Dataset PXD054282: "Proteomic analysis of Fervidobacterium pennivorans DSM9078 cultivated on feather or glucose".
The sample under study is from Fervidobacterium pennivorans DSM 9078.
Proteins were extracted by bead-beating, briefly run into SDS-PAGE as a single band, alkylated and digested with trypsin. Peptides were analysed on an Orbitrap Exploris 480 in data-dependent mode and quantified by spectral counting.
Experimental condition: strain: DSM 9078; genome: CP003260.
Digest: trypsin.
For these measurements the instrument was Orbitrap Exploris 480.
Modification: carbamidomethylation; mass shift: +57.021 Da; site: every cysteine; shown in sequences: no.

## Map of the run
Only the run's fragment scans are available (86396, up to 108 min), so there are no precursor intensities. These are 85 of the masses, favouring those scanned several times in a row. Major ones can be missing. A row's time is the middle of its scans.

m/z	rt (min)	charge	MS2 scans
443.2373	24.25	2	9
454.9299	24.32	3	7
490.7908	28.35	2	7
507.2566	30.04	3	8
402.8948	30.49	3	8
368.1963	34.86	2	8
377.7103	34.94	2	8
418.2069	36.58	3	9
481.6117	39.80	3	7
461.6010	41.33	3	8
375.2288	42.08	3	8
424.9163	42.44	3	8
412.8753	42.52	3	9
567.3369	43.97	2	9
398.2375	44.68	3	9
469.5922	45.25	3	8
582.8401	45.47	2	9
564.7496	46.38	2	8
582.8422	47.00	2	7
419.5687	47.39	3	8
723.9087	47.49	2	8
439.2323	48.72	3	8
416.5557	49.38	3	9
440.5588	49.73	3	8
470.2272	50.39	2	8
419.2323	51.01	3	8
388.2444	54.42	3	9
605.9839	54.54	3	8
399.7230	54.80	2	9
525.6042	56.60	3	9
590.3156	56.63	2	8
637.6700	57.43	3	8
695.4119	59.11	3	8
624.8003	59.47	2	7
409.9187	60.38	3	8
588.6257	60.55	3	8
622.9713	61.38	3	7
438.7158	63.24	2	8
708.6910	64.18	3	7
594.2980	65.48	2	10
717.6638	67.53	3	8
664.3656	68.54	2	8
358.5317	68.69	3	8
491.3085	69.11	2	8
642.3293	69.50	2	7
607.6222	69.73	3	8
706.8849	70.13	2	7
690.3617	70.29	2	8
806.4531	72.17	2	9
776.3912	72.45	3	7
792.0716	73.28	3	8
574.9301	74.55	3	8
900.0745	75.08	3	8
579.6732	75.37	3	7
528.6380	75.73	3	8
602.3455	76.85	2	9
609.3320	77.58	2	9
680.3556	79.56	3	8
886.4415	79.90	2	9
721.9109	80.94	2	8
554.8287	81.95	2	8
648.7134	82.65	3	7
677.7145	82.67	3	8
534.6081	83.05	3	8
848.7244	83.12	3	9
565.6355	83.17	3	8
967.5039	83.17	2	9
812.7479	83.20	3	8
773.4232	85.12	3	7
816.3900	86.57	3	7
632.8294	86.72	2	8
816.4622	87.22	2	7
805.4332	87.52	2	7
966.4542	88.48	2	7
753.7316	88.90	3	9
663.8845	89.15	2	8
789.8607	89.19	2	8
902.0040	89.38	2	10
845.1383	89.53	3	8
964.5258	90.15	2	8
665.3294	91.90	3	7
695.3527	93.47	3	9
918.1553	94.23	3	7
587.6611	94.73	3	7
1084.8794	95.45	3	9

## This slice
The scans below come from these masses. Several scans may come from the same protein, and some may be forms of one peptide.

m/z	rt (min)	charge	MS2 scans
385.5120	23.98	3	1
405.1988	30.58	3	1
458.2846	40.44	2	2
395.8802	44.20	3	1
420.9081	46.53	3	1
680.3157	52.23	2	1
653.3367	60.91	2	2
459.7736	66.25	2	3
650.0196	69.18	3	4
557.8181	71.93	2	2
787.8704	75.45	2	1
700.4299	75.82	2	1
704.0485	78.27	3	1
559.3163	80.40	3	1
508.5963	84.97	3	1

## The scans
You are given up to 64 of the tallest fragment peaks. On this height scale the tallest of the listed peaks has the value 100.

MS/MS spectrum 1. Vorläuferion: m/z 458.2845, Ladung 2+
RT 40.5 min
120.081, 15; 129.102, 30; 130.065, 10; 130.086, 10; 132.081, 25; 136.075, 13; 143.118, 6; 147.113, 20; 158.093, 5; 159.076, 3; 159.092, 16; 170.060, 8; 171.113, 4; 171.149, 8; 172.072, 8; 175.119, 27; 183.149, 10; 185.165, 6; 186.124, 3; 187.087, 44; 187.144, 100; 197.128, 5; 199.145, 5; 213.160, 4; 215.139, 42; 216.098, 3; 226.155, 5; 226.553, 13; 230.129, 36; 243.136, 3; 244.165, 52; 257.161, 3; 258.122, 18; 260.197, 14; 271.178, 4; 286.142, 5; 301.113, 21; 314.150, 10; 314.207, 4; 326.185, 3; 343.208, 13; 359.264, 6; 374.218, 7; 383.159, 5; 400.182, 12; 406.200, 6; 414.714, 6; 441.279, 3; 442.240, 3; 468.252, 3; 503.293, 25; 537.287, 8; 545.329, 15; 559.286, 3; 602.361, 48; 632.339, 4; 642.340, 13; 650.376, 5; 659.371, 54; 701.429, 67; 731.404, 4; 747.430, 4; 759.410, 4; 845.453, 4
Top candidate: TLVVSQIR
Est. probability: 98%
Source protein: Uncharacterized protein (Ferpe_1834, H9UEE2)
Assigned peaks: 158.093: y1-NH3 | 175.119: y1 | 187.144: a2 | 197.128: b2-H2O | 215.139: b2 | 271.178: y2-NH3 | 314.207: b3 | 503.293: y4 | 602.361: y5 | 701.429: y6
Likely interfering peptide: AWNGEVLK/2 at m/z 458.75, with 147.113: y1 | 258.122: b2 | 260.197: y2 | 359.264: y3 | 545.329: y5 | 659.371: y6 | 845.453: y7

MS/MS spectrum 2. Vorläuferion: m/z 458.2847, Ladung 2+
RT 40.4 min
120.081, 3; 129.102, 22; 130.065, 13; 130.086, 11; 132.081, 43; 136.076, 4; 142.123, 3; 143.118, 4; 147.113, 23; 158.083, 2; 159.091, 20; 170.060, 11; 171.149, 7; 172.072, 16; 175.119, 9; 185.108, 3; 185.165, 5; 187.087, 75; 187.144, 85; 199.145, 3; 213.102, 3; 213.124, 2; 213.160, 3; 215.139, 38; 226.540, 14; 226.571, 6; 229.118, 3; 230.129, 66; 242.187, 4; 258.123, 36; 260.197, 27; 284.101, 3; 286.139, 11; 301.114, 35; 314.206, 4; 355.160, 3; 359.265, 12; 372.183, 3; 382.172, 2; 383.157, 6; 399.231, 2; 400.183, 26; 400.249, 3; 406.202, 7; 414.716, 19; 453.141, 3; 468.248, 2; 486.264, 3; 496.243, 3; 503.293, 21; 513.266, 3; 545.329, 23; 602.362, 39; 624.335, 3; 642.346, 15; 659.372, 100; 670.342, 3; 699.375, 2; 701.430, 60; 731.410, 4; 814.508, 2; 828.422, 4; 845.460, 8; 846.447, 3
Same precursor as scan 1 and at about the same time. Recurring here: scan 1's b2, b3, y1, y4, y5 and y6.
Top candidate: TLVVSQIR
Est. probability: 98%
Source protein: Uncharacterized protein (Ferpe_1834, H9UEE2)
Assigned peaks: 175.119: y1 | 187.144: a2 | 215.139: b2 | 314.206: b3 | 399.231: y3-NH3 | 486.264: y4-NH3 | 503.293: y4 | 602.362: y5 | 701.430: y6 | 814.508: y7

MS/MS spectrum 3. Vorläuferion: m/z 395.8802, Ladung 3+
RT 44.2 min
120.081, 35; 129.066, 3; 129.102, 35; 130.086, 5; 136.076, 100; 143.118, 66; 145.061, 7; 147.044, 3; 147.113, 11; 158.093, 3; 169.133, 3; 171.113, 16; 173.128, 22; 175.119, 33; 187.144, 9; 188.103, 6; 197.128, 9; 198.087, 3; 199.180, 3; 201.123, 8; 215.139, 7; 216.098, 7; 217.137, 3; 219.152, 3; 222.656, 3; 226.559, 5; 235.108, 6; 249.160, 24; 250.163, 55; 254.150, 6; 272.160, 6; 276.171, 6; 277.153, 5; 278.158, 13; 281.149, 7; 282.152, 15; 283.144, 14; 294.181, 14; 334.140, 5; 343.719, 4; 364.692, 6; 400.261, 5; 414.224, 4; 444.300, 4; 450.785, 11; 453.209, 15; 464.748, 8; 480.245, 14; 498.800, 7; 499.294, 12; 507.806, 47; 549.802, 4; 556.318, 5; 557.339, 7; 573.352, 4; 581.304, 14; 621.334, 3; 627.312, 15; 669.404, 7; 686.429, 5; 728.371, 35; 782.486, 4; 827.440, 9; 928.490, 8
Top candidate: SGLTVFKYDR
Est. probability: 99%
Source protein: Uncharacterized protein (Ferpe_0643, H9UB79)
Assigned peaks: 120.081: immonium F | 136.076: immonium Y | 145.061: b2 | 158.093: y1-NH3 | 175.119: y1 | 254.150: internal GLT-H2O | 272.160: internal GLT | 282.152: y4-H2O++ | 364.692: y5++ | 414.224: y6++ | 453.209: y3 | 464.748: y7++ | 549.802: y9++ | 581.304: y4 | 728.371: y5 | 827.440: y6 | 928.490: y7

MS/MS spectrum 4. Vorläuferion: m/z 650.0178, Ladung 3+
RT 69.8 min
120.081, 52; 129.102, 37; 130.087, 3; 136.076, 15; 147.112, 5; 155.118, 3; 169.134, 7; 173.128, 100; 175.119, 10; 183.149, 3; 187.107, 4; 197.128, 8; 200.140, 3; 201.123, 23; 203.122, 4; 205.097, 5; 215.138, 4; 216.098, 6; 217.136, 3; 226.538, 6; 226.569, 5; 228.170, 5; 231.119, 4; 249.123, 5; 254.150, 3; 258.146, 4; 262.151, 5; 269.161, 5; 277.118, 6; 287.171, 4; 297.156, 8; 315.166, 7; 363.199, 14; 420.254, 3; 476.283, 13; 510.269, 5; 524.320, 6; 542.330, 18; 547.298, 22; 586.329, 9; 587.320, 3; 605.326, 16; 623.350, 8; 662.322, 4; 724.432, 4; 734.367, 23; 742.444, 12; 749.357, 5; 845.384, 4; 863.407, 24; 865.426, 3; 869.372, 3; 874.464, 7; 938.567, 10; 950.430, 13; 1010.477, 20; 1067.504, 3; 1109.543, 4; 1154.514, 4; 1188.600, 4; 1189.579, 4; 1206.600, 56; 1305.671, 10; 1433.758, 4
Top candidate: SLGGTVKVPVFEEEITSR
Est. probability: 99%
Source protein: Uncharacterized protein (Ferpe_1834, H9UEE2)
Assigned peaks: 120.081: immonium F | 169.134: internal VP-CO | 173.128: a2 | 175.119: y1 | 197.128: internal VP | 201.123: b2 | 215.138: internal IT | 216.098: internal GGT | 228.170: internal VK | 249.123: internal FE-CO | 258.146: b3 | 262.151: y2 | 277.118: internal FE | 287.171: a4 | 297.156: b4-H2O | 315.166: b4 | 363.199: y3 | 420.254: b9++ | 476.283: y4 | 587.320: y5-H2O | 605.326: y5 | 724.432: b8-H2O | 734.367: y6 | 742.444: b8 | 863.407: y7 | 874.464: y16++ | 938.567: b10 | 1010.477: y8 | 1109.543: y9 | 1189.579: y10-NH3 | 1206.600: y10 | 1305.671: y11 | 1433.758: y12

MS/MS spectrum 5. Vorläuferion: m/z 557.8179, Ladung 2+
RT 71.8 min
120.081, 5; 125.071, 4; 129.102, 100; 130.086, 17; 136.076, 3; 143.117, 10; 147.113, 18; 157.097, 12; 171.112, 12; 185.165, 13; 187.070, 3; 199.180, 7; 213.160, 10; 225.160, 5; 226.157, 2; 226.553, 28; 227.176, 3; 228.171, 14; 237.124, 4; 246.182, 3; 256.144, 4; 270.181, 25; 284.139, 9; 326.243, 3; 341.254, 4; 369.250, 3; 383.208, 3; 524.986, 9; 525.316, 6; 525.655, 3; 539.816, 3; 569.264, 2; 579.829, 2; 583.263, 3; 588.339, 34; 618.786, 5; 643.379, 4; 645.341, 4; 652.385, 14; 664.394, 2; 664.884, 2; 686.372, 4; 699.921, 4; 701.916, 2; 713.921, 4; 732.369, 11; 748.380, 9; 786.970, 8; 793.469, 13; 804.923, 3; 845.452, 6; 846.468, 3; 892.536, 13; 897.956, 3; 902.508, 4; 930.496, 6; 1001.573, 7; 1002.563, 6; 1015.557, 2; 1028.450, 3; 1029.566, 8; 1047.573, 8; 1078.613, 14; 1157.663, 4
Top candidate: VGLISPEMLR
Est. probability: 80%
Source protein: Uncharacterized protein (Ferpe_0643, H9UB79), if the peptide is right
Assigned peaks: 129.102: a2 | 157.097: b2 | 270.181: b3 | 645.341: y5 | 732.369: y6 | 845.452: y7 | 1015.557: y9
Likely interfering peptide: VGLVKPWVFRPFVK/3 at m/z 558.01, with 147.113: y1 | 246.182: y2 | 369.250: b4 | 793.469: y6 | 892.536: y7 | 1078.613: y8

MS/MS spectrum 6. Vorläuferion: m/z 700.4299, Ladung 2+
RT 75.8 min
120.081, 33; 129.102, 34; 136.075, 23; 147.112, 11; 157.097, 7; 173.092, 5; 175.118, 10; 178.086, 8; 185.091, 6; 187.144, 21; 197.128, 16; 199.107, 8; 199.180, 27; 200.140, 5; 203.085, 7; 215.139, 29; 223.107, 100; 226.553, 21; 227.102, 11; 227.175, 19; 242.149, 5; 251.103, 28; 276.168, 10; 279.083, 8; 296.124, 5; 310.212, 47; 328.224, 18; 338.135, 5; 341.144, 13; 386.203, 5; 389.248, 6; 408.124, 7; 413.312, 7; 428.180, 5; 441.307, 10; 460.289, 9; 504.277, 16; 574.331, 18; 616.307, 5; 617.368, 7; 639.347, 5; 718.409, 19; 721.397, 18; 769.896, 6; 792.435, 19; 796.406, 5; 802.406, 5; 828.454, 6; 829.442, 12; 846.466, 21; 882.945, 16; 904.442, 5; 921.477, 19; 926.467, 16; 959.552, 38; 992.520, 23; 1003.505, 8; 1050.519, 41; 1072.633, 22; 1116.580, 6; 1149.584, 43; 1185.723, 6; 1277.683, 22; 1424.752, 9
Top candidate: LTIIIQTLTQQK
Est. probability: 99%
Source protein: Uncharacterized protein (Ferpe_1834, H9UEE2)
Assigned peaks: 129.102: y1-H2O | 147.112: y1 | 187.144: a2 | 197.128: b2-H2O | 215.139: b2 | 310.212: b3-H2O | 328.224: b3 | 386.203: y3-NH3 | 413.312: a4 | 441.307: b4 | 504.277: y4 | 617.368: y5 | 718.409: y6 | 828.454: y7-H2O | 829.442: y7-NH3 | 846.466: y7 | 959.552: y8 | 1072.633: y9 | 1185.723: y10
Likely interfering peptide: SYSPENFKVEEAFNAITR/3 at m/z 701.34, with 175.118: y1 | 251.103: b2 | 276.168: y2 | 338.135: b3 | 389.248: y3 | 460.289: y4 | 574.331: y5 | 721.397: y6 | 792.435: y7 | 921.477: y8 | 1050.519: y9 | 1149.584: y10 | 1277.683: y11 | 1424.752: y12

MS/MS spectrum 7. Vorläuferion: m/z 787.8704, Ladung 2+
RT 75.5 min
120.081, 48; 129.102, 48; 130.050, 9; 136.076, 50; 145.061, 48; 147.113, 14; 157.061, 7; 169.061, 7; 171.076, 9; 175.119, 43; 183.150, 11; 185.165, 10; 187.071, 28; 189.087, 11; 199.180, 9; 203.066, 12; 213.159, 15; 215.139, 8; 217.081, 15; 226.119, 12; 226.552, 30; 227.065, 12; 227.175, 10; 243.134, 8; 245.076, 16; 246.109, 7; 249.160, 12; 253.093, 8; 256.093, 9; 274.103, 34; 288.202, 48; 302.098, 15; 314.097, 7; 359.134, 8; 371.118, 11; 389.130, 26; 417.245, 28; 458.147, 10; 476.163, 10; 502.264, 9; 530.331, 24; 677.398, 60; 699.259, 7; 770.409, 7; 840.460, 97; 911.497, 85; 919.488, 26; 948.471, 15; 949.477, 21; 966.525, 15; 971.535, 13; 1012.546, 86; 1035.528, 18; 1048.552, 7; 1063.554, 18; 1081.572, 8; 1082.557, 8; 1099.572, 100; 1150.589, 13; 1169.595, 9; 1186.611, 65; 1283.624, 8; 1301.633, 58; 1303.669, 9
Top candidate: SGEDSSTAYFLEIR
Est. probability: 99%
Source protein: Uncharacterized protein (Ferpe_1834, H9UEE2)
Assigned peaks: 120.081: immonium F | 136.076: immonium Y | 145.061: b2 | 169.061: internal GE-H2O | 171.076: internal ST-H2O | 175.119: y1 | 187.071: internal GE | 189.087: internal ST | 203.066: internal DS | 215.139: internal LE-CO | 217.081: internal ED-CO | 227.065: internal ED-H2O | 243.134: internal LE | 245.076: internal ED | 246.109: a3 | 256.093: b3-H2O | 274.103: b3 | 288.202: y2 | 302.098: internal GED | 371.118: b4-H2O | 389.130: b4 | 417.245: y3 | 458.147: b5-H2O | 476.163: b5 | 530.331: y4 | 677.398: y5 | 840.460: y6 | 911.497: y7 | 1012.546: y8 | 1081.572: y9-H2O | 1082.557: y9-NH3 | 1099.572: y9 | 1186.611: y10 | 1283.624: y11-H2O | 1301.633: y11

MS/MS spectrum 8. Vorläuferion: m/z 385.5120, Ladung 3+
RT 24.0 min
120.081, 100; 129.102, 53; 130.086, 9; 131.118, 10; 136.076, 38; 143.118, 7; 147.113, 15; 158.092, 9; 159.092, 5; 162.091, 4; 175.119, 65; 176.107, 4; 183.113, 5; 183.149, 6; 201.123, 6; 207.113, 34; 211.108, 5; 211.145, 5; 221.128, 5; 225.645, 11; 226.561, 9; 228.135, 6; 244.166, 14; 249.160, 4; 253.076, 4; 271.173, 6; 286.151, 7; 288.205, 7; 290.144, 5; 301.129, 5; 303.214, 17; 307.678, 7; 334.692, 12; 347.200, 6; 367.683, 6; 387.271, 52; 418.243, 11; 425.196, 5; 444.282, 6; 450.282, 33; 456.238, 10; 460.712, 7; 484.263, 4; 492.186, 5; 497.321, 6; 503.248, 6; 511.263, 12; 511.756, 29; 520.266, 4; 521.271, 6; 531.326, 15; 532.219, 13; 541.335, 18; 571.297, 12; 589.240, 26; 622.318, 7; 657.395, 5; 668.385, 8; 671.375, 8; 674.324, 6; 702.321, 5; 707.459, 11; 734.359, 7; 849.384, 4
Top candidate: SFADYSHTAR
Est. probability: 99%
Source protein: Uncharacterized protein (Ferpe_0643, H9UB79)
Assigned peaks: 120.081: immonium F | 136.076: immonium Y | 158.092: y1-NH3 | 175.119: y1 | 207.113: a2 | 286.151: y5++ | 347.200: y3 | 367.683: y6++ | 425.196: y7++ | 460.712: y8++ | 484.263: y4 | 571.297: y5 | 734.359: y6 | 849.384: y7

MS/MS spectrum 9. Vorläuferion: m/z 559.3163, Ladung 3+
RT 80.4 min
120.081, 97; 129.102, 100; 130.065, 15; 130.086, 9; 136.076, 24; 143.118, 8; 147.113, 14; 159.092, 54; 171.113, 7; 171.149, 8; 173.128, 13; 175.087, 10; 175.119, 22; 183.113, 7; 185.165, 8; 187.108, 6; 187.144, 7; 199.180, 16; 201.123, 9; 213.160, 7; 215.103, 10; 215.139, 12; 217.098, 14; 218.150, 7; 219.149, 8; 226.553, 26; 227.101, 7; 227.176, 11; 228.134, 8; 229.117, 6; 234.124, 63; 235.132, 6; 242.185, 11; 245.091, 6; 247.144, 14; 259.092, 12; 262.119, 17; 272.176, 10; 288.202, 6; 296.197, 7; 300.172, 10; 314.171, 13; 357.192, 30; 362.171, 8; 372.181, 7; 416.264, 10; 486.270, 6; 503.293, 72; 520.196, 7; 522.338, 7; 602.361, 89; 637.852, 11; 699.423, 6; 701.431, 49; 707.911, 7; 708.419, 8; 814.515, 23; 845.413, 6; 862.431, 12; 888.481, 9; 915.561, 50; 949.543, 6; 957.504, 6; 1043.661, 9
Compared with scan 2, the neutral mass is about 760.37 Da heavier. The peaks in common include that scan's y1, y4, y5, y6 and y7.
Top candidate: NFEELKTLVVSQIR
Est. probability: 99%
Source protein: Uncharacterized protein (Ferpe_1834, H9UEE2)
Assigned peaks: 120.081: immonium F | 175.119: y1 | 185.165: internal LV-CO | 187.108: internal VS | 187.144: internal TL-CO | 213.160: internal LV | 215.139: internal TL | 234.124: a2 | 242.185: internal LK | 245.091: b2-NH3 | 259.092: internal EE | 262.119: b2 | 288.202: y2 | 416.264: y3 | 486.270: y4-NH3 | 503.293: y4 | 602.361: y5 | 701.431: y6 | 707.911: y12++ | 814.515: y7 | 862.431: b7 | 915.561: y8 | 957.504: b8-H2O | 1043.661: y9

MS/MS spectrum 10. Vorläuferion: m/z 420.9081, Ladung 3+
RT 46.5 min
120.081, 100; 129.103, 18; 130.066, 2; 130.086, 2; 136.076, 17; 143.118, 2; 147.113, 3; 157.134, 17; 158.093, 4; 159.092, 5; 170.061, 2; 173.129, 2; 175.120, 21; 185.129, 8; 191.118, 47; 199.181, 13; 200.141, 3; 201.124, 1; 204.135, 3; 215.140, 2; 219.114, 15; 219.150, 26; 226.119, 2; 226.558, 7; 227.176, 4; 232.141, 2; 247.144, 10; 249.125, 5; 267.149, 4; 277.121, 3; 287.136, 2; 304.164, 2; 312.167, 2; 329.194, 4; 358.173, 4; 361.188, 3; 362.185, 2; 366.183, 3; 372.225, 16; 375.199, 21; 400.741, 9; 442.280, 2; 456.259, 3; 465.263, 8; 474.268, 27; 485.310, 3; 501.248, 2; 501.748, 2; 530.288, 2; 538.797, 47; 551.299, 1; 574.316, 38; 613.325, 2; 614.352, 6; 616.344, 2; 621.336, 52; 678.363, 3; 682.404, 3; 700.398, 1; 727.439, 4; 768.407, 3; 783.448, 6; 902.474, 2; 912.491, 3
Top candidate: LAFETTRLPGR
Est. probability: 98%
Source protein: Uncharacterized protein (Ferpe_0643, H9UB79)
Assigned peaks: 120.081: immonium F | 157.134: a2 | 158.093: y1-NH3 | 175.120: y1 | 185.129: b2 | 232.141: y2 | 249.125: internal FE-CO | 277.121: internal FE | 312.167: y3-NH3 | 329.194: y3 | 400.741: y7++ | 442.280: y4 | 456.259: y8-H2O++ | 465.263: y8++ | 530.288: y9-NH3++ | 538.797: y9++ | 574.316: y10++ | 682.404: y6-NH3 | 783.448: y7-NH3 | 912.491: y8-NH3
Likely interfering peptide: AFFVAER/2 at m/z 420.23, with 219.114: b2 | 304.164: y2 | 366.183: b3 | 375.199: y3 | 474.268: y4 | 621.336: y5 | 768.407: y6

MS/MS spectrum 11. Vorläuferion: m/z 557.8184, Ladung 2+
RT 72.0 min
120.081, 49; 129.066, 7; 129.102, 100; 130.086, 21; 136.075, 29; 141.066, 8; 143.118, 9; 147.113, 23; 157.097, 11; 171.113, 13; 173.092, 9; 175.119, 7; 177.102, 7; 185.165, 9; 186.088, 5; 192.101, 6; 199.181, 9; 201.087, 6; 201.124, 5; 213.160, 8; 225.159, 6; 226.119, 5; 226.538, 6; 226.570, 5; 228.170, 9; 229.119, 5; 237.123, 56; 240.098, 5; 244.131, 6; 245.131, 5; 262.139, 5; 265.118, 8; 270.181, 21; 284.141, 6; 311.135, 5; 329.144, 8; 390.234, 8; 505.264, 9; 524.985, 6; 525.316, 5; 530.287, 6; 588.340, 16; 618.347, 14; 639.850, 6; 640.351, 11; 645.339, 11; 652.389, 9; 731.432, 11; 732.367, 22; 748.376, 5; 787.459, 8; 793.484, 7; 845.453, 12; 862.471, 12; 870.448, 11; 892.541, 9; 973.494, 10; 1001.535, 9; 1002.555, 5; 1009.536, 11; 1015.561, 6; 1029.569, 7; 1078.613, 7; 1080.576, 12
Top candidate: VGLISPEMLR
Est. probability: 90%
Source protein: Uncharacterized protein (Ferpe_0643, H9UB79)
Assigned peaks: 129.102: a2 | 157.097: b2 | 175.119: y1 | 270.181: b3 | 645.339: y5 | 732.367: y6 | 845.453: y7 | 1015.561: y9

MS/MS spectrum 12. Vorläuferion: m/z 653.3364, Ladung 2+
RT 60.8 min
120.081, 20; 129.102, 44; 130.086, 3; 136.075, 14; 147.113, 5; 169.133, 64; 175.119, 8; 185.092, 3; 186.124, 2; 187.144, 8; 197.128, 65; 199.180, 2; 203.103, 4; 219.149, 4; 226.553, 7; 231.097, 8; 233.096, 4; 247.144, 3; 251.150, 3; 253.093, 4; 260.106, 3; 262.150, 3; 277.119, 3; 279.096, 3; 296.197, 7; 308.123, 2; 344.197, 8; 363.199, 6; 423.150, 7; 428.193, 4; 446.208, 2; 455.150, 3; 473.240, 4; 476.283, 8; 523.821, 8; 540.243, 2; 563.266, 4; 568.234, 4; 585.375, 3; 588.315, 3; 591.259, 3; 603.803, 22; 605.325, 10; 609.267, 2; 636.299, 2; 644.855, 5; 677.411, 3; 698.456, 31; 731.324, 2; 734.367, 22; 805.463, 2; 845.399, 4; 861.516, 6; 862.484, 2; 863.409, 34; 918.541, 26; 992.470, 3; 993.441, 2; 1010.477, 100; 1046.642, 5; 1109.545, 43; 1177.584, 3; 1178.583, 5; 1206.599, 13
Compared with scan 4, this peptide measures about 642.37 Da lighter. Recurring here: that scan's y3, y4, y5, y6, y7, y8, y9 and y10. Shifted by that mass: scan 4's b10 to 296.197 (b3 here).
Top candidate: VPVFEEEITSR
Est. probability: 99%
Source protein: Uncharacterized protein (Ferpe_1834, H9UEE2)
Assigned peaks: 120.081: immonium F | 169.133: a2 | 175.119: y1 | 197.128: b2 | 219.149: internal VF-CO | 247.144: internal VF | 262.150: y2 | 277.119: internal FE | 296.197: b3 | 344.197: internal PVF | 363.199: y3 | 473.240: internal PVFE | 476.283: y4 | 603.803: y10++ | 605.325: y5 | 731.324: internal PVFEEE | 734.367: y6 | 845.399: y7-H2O | 863.409: y7 | 992.470: y8-H2O | 1010.477: y8 | 1109.545: y9 | 1206.599: y10

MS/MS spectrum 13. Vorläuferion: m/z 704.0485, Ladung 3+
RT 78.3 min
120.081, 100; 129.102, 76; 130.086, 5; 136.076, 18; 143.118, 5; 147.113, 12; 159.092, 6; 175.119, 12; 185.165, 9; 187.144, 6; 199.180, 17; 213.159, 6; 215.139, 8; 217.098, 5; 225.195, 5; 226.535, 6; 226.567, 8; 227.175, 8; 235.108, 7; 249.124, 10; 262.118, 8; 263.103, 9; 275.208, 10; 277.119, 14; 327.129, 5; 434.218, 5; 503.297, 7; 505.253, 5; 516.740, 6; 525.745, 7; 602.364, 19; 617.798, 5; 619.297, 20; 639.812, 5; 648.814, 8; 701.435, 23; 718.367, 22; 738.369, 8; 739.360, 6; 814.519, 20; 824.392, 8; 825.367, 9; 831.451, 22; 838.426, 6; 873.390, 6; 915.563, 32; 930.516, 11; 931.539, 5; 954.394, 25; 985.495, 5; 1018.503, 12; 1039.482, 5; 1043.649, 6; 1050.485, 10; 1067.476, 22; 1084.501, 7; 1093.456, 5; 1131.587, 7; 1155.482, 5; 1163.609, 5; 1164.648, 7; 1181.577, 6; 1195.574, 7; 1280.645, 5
Relative to scan 9, the neutral mass is about 434.20 Da heavier. Shared peaks include that scan's y1, y4, y5, y6, y7, y8 and y9.
Top candidate: YDRNFEELKTLVVSQIR
Est. probability: 99%
Source protein: Uncharacterized protein (Ferpe_1834, H9UEE2)
Assigned peaks: 120.081: immonium F | 136.076: immonium Y | 175.119: y1 | 185.165: internal LV-CO | 187.144: internal TL-CO | 213.159: internal LV | 215.139: internal TL | 249.124: internal FE-CO | 262.118: internal NF | 277.119: internal FE | 503.297: y4 | 602.364: y5 | 639.812: b10-H2O++ | 648.814: b10++ | 701.435: y6 | 814.519: y7 | 825.367: b6 | 915.563: y8 | 954.394: b7 | 1039.482: a8 | 1043.649: y9 | 1067.476: b8 | 1195.574: b9

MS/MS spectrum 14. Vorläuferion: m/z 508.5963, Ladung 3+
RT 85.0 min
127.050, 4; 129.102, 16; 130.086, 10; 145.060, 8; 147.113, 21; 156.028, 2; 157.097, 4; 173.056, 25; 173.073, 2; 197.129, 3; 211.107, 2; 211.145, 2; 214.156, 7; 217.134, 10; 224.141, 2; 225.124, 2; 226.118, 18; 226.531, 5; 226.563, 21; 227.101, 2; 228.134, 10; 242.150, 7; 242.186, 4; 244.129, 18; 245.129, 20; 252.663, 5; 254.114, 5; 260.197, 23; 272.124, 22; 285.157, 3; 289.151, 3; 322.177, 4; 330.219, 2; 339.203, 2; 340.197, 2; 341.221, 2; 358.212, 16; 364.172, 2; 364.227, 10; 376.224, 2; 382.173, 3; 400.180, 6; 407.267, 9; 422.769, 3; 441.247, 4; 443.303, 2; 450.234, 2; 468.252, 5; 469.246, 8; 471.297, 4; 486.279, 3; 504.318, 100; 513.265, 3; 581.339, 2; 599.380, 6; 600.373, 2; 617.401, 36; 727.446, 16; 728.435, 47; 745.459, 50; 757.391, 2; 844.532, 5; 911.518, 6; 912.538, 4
Top candidate: not identified
Part of the spectrum fits: DGVQLPFLK/2 at m/z 508.79, with 147.113: y1 | 173.056: b2 | 260.197: y2 | 272.124: b3 | 400.180: b4 | 407.267: y3 | 504.318: y4 | 513.265: b5 | 617.401: y5 | 745.459: y6 | 757.391: b7 | 844.532: y7

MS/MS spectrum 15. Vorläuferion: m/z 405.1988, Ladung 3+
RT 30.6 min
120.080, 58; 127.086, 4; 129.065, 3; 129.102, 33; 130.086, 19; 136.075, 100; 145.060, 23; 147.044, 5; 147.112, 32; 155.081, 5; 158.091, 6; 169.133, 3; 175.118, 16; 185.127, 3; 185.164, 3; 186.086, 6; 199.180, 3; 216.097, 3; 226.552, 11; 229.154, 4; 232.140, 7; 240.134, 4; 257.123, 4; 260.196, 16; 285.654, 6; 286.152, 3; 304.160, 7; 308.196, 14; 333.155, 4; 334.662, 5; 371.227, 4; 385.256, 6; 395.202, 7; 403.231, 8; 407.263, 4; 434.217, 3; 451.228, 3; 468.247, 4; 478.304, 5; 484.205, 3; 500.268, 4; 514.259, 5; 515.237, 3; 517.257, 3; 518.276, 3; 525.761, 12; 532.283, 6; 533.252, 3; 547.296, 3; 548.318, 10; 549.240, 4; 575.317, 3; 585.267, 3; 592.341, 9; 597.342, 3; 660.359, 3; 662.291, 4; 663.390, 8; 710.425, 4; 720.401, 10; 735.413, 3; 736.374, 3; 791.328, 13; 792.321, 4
Top candidate: YDRNFEELK
Est. probability: 99%
Source protein: Uncharacterized protein (Ferpe_1834, H9UEE2)
Assigned peaks: 120.080: immonium F | 129.102: y1-H2O | 130.086: y1-NH3 | 136.075: immonium Y | 147.112: y1 | 260.196: y2 | 371.227: y3-H2O | 468.247: y7++ | 500.268: y4-H2O | 518.276: y4 | 525.761: y8++ | 549.240: b4

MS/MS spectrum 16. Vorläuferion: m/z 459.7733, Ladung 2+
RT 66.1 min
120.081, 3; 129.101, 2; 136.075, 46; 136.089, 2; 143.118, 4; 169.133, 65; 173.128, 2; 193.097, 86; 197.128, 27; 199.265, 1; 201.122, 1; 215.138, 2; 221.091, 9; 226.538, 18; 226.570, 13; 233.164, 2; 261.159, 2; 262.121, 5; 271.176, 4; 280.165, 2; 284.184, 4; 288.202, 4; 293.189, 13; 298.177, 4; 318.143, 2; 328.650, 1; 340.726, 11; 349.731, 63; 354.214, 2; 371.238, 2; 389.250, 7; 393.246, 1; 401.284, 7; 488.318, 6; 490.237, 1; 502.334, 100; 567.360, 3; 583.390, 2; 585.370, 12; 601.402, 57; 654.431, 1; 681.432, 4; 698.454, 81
Top candidate: no peptide assigned

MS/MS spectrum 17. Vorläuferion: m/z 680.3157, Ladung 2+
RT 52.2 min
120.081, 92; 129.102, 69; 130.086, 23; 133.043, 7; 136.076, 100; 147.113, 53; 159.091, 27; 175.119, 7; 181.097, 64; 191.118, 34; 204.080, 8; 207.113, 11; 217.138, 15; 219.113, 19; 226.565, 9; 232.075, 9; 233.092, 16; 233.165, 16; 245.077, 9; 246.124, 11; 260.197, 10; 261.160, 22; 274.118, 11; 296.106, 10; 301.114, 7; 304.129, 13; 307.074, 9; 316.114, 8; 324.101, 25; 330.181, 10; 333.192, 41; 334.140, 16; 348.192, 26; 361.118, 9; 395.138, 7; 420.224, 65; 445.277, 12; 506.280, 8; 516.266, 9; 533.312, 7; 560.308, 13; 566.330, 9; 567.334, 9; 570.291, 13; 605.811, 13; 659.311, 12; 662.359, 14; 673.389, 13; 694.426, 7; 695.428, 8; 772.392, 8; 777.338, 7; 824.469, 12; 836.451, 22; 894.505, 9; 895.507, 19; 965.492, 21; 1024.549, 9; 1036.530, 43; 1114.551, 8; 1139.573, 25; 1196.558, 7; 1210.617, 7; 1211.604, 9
Top candidate: YCAEYIDNAIK
Est. probability: 99%
Source protein: Uncharacterized protein (Ferpe_0643, H9UB79)
Assigned peaks: 129.102: y1-H2O | 130.086: y1-NH3 | 133.043: immonium C(cam) | 136.076: immonium Y | 147.113: y1 | 260.197: y2 | 296.106: a2 | 301.114: internal DNA | 324.101: b2 | 361.118: internal CAE | 395.138: b3 | 445.277: y4 | 560.308: y5 | 673.389: y6 | 836.451: y7 | 965.492: y8 | 1036.530: y9 | 1196.558: y10

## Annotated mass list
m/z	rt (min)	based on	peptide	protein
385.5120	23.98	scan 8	SFADYSHTAR	Uncharacterized protein (H9UB79)
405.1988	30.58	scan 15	YDRNFEELK	Uncharacterized protein (H9UEE2)
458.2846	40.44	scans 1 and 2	TLVVSQIR	Uncharacterized protein (H9UEE2)
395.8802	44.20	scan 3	SGLTVFKYDR	Uncharacterized protein (H9UB79)
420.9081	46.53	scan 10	LAFETTRLPGR	Uncharacterized protein (H9UB79)
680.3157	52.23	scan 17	YCAEYIDNAIK	Uncharacterized protein (H9UB79)
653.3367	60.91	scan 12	VPVFEEEITSR	Uncharacterized protein (H9UEE2)
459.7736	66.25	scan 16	unknown	-
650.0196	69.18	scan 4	SLGGTVKVPVFEEEITSR	Uncharacterized protein (H9UEE2)
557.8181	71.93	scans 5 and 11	VGLISPEMLR	Uncharacterized protein (H9UB79)
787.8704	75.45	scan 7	SGEDSSTAYFLEIR	Uncharacterized protein (H9UEE2)
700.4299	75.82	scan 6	LTIIIQTLTQQK	Uncharacterized protein (H9UEE2)
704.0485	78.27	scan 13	YDRNFEELKTLVVSQIR	Uncharacterized protein (H9UEE2)
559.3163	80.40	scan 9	NFEELKTLVVSQIR	Uncharacterized protein (H9UEE2)
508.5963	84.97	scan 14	unknown	-

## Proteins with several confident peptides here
- Scans 1, 2, 4, 6, 7, 9, 12, 13 and 15: 8 peptides of Uncharacterized protein (Ferpe_1834, H9UEE2). These scans cover residues 77-93, 184-215 and 230-241 of its 243 residues.
- Scans 3, 8, 10, 11 and 17: 5 peptides of Uncharacterized protein (Ferpe_0643, H9UB79). These scans cover residues 78-87, 166-176, 294-303 and 323-343 of its 409 residues. Scan 5 may belong here too.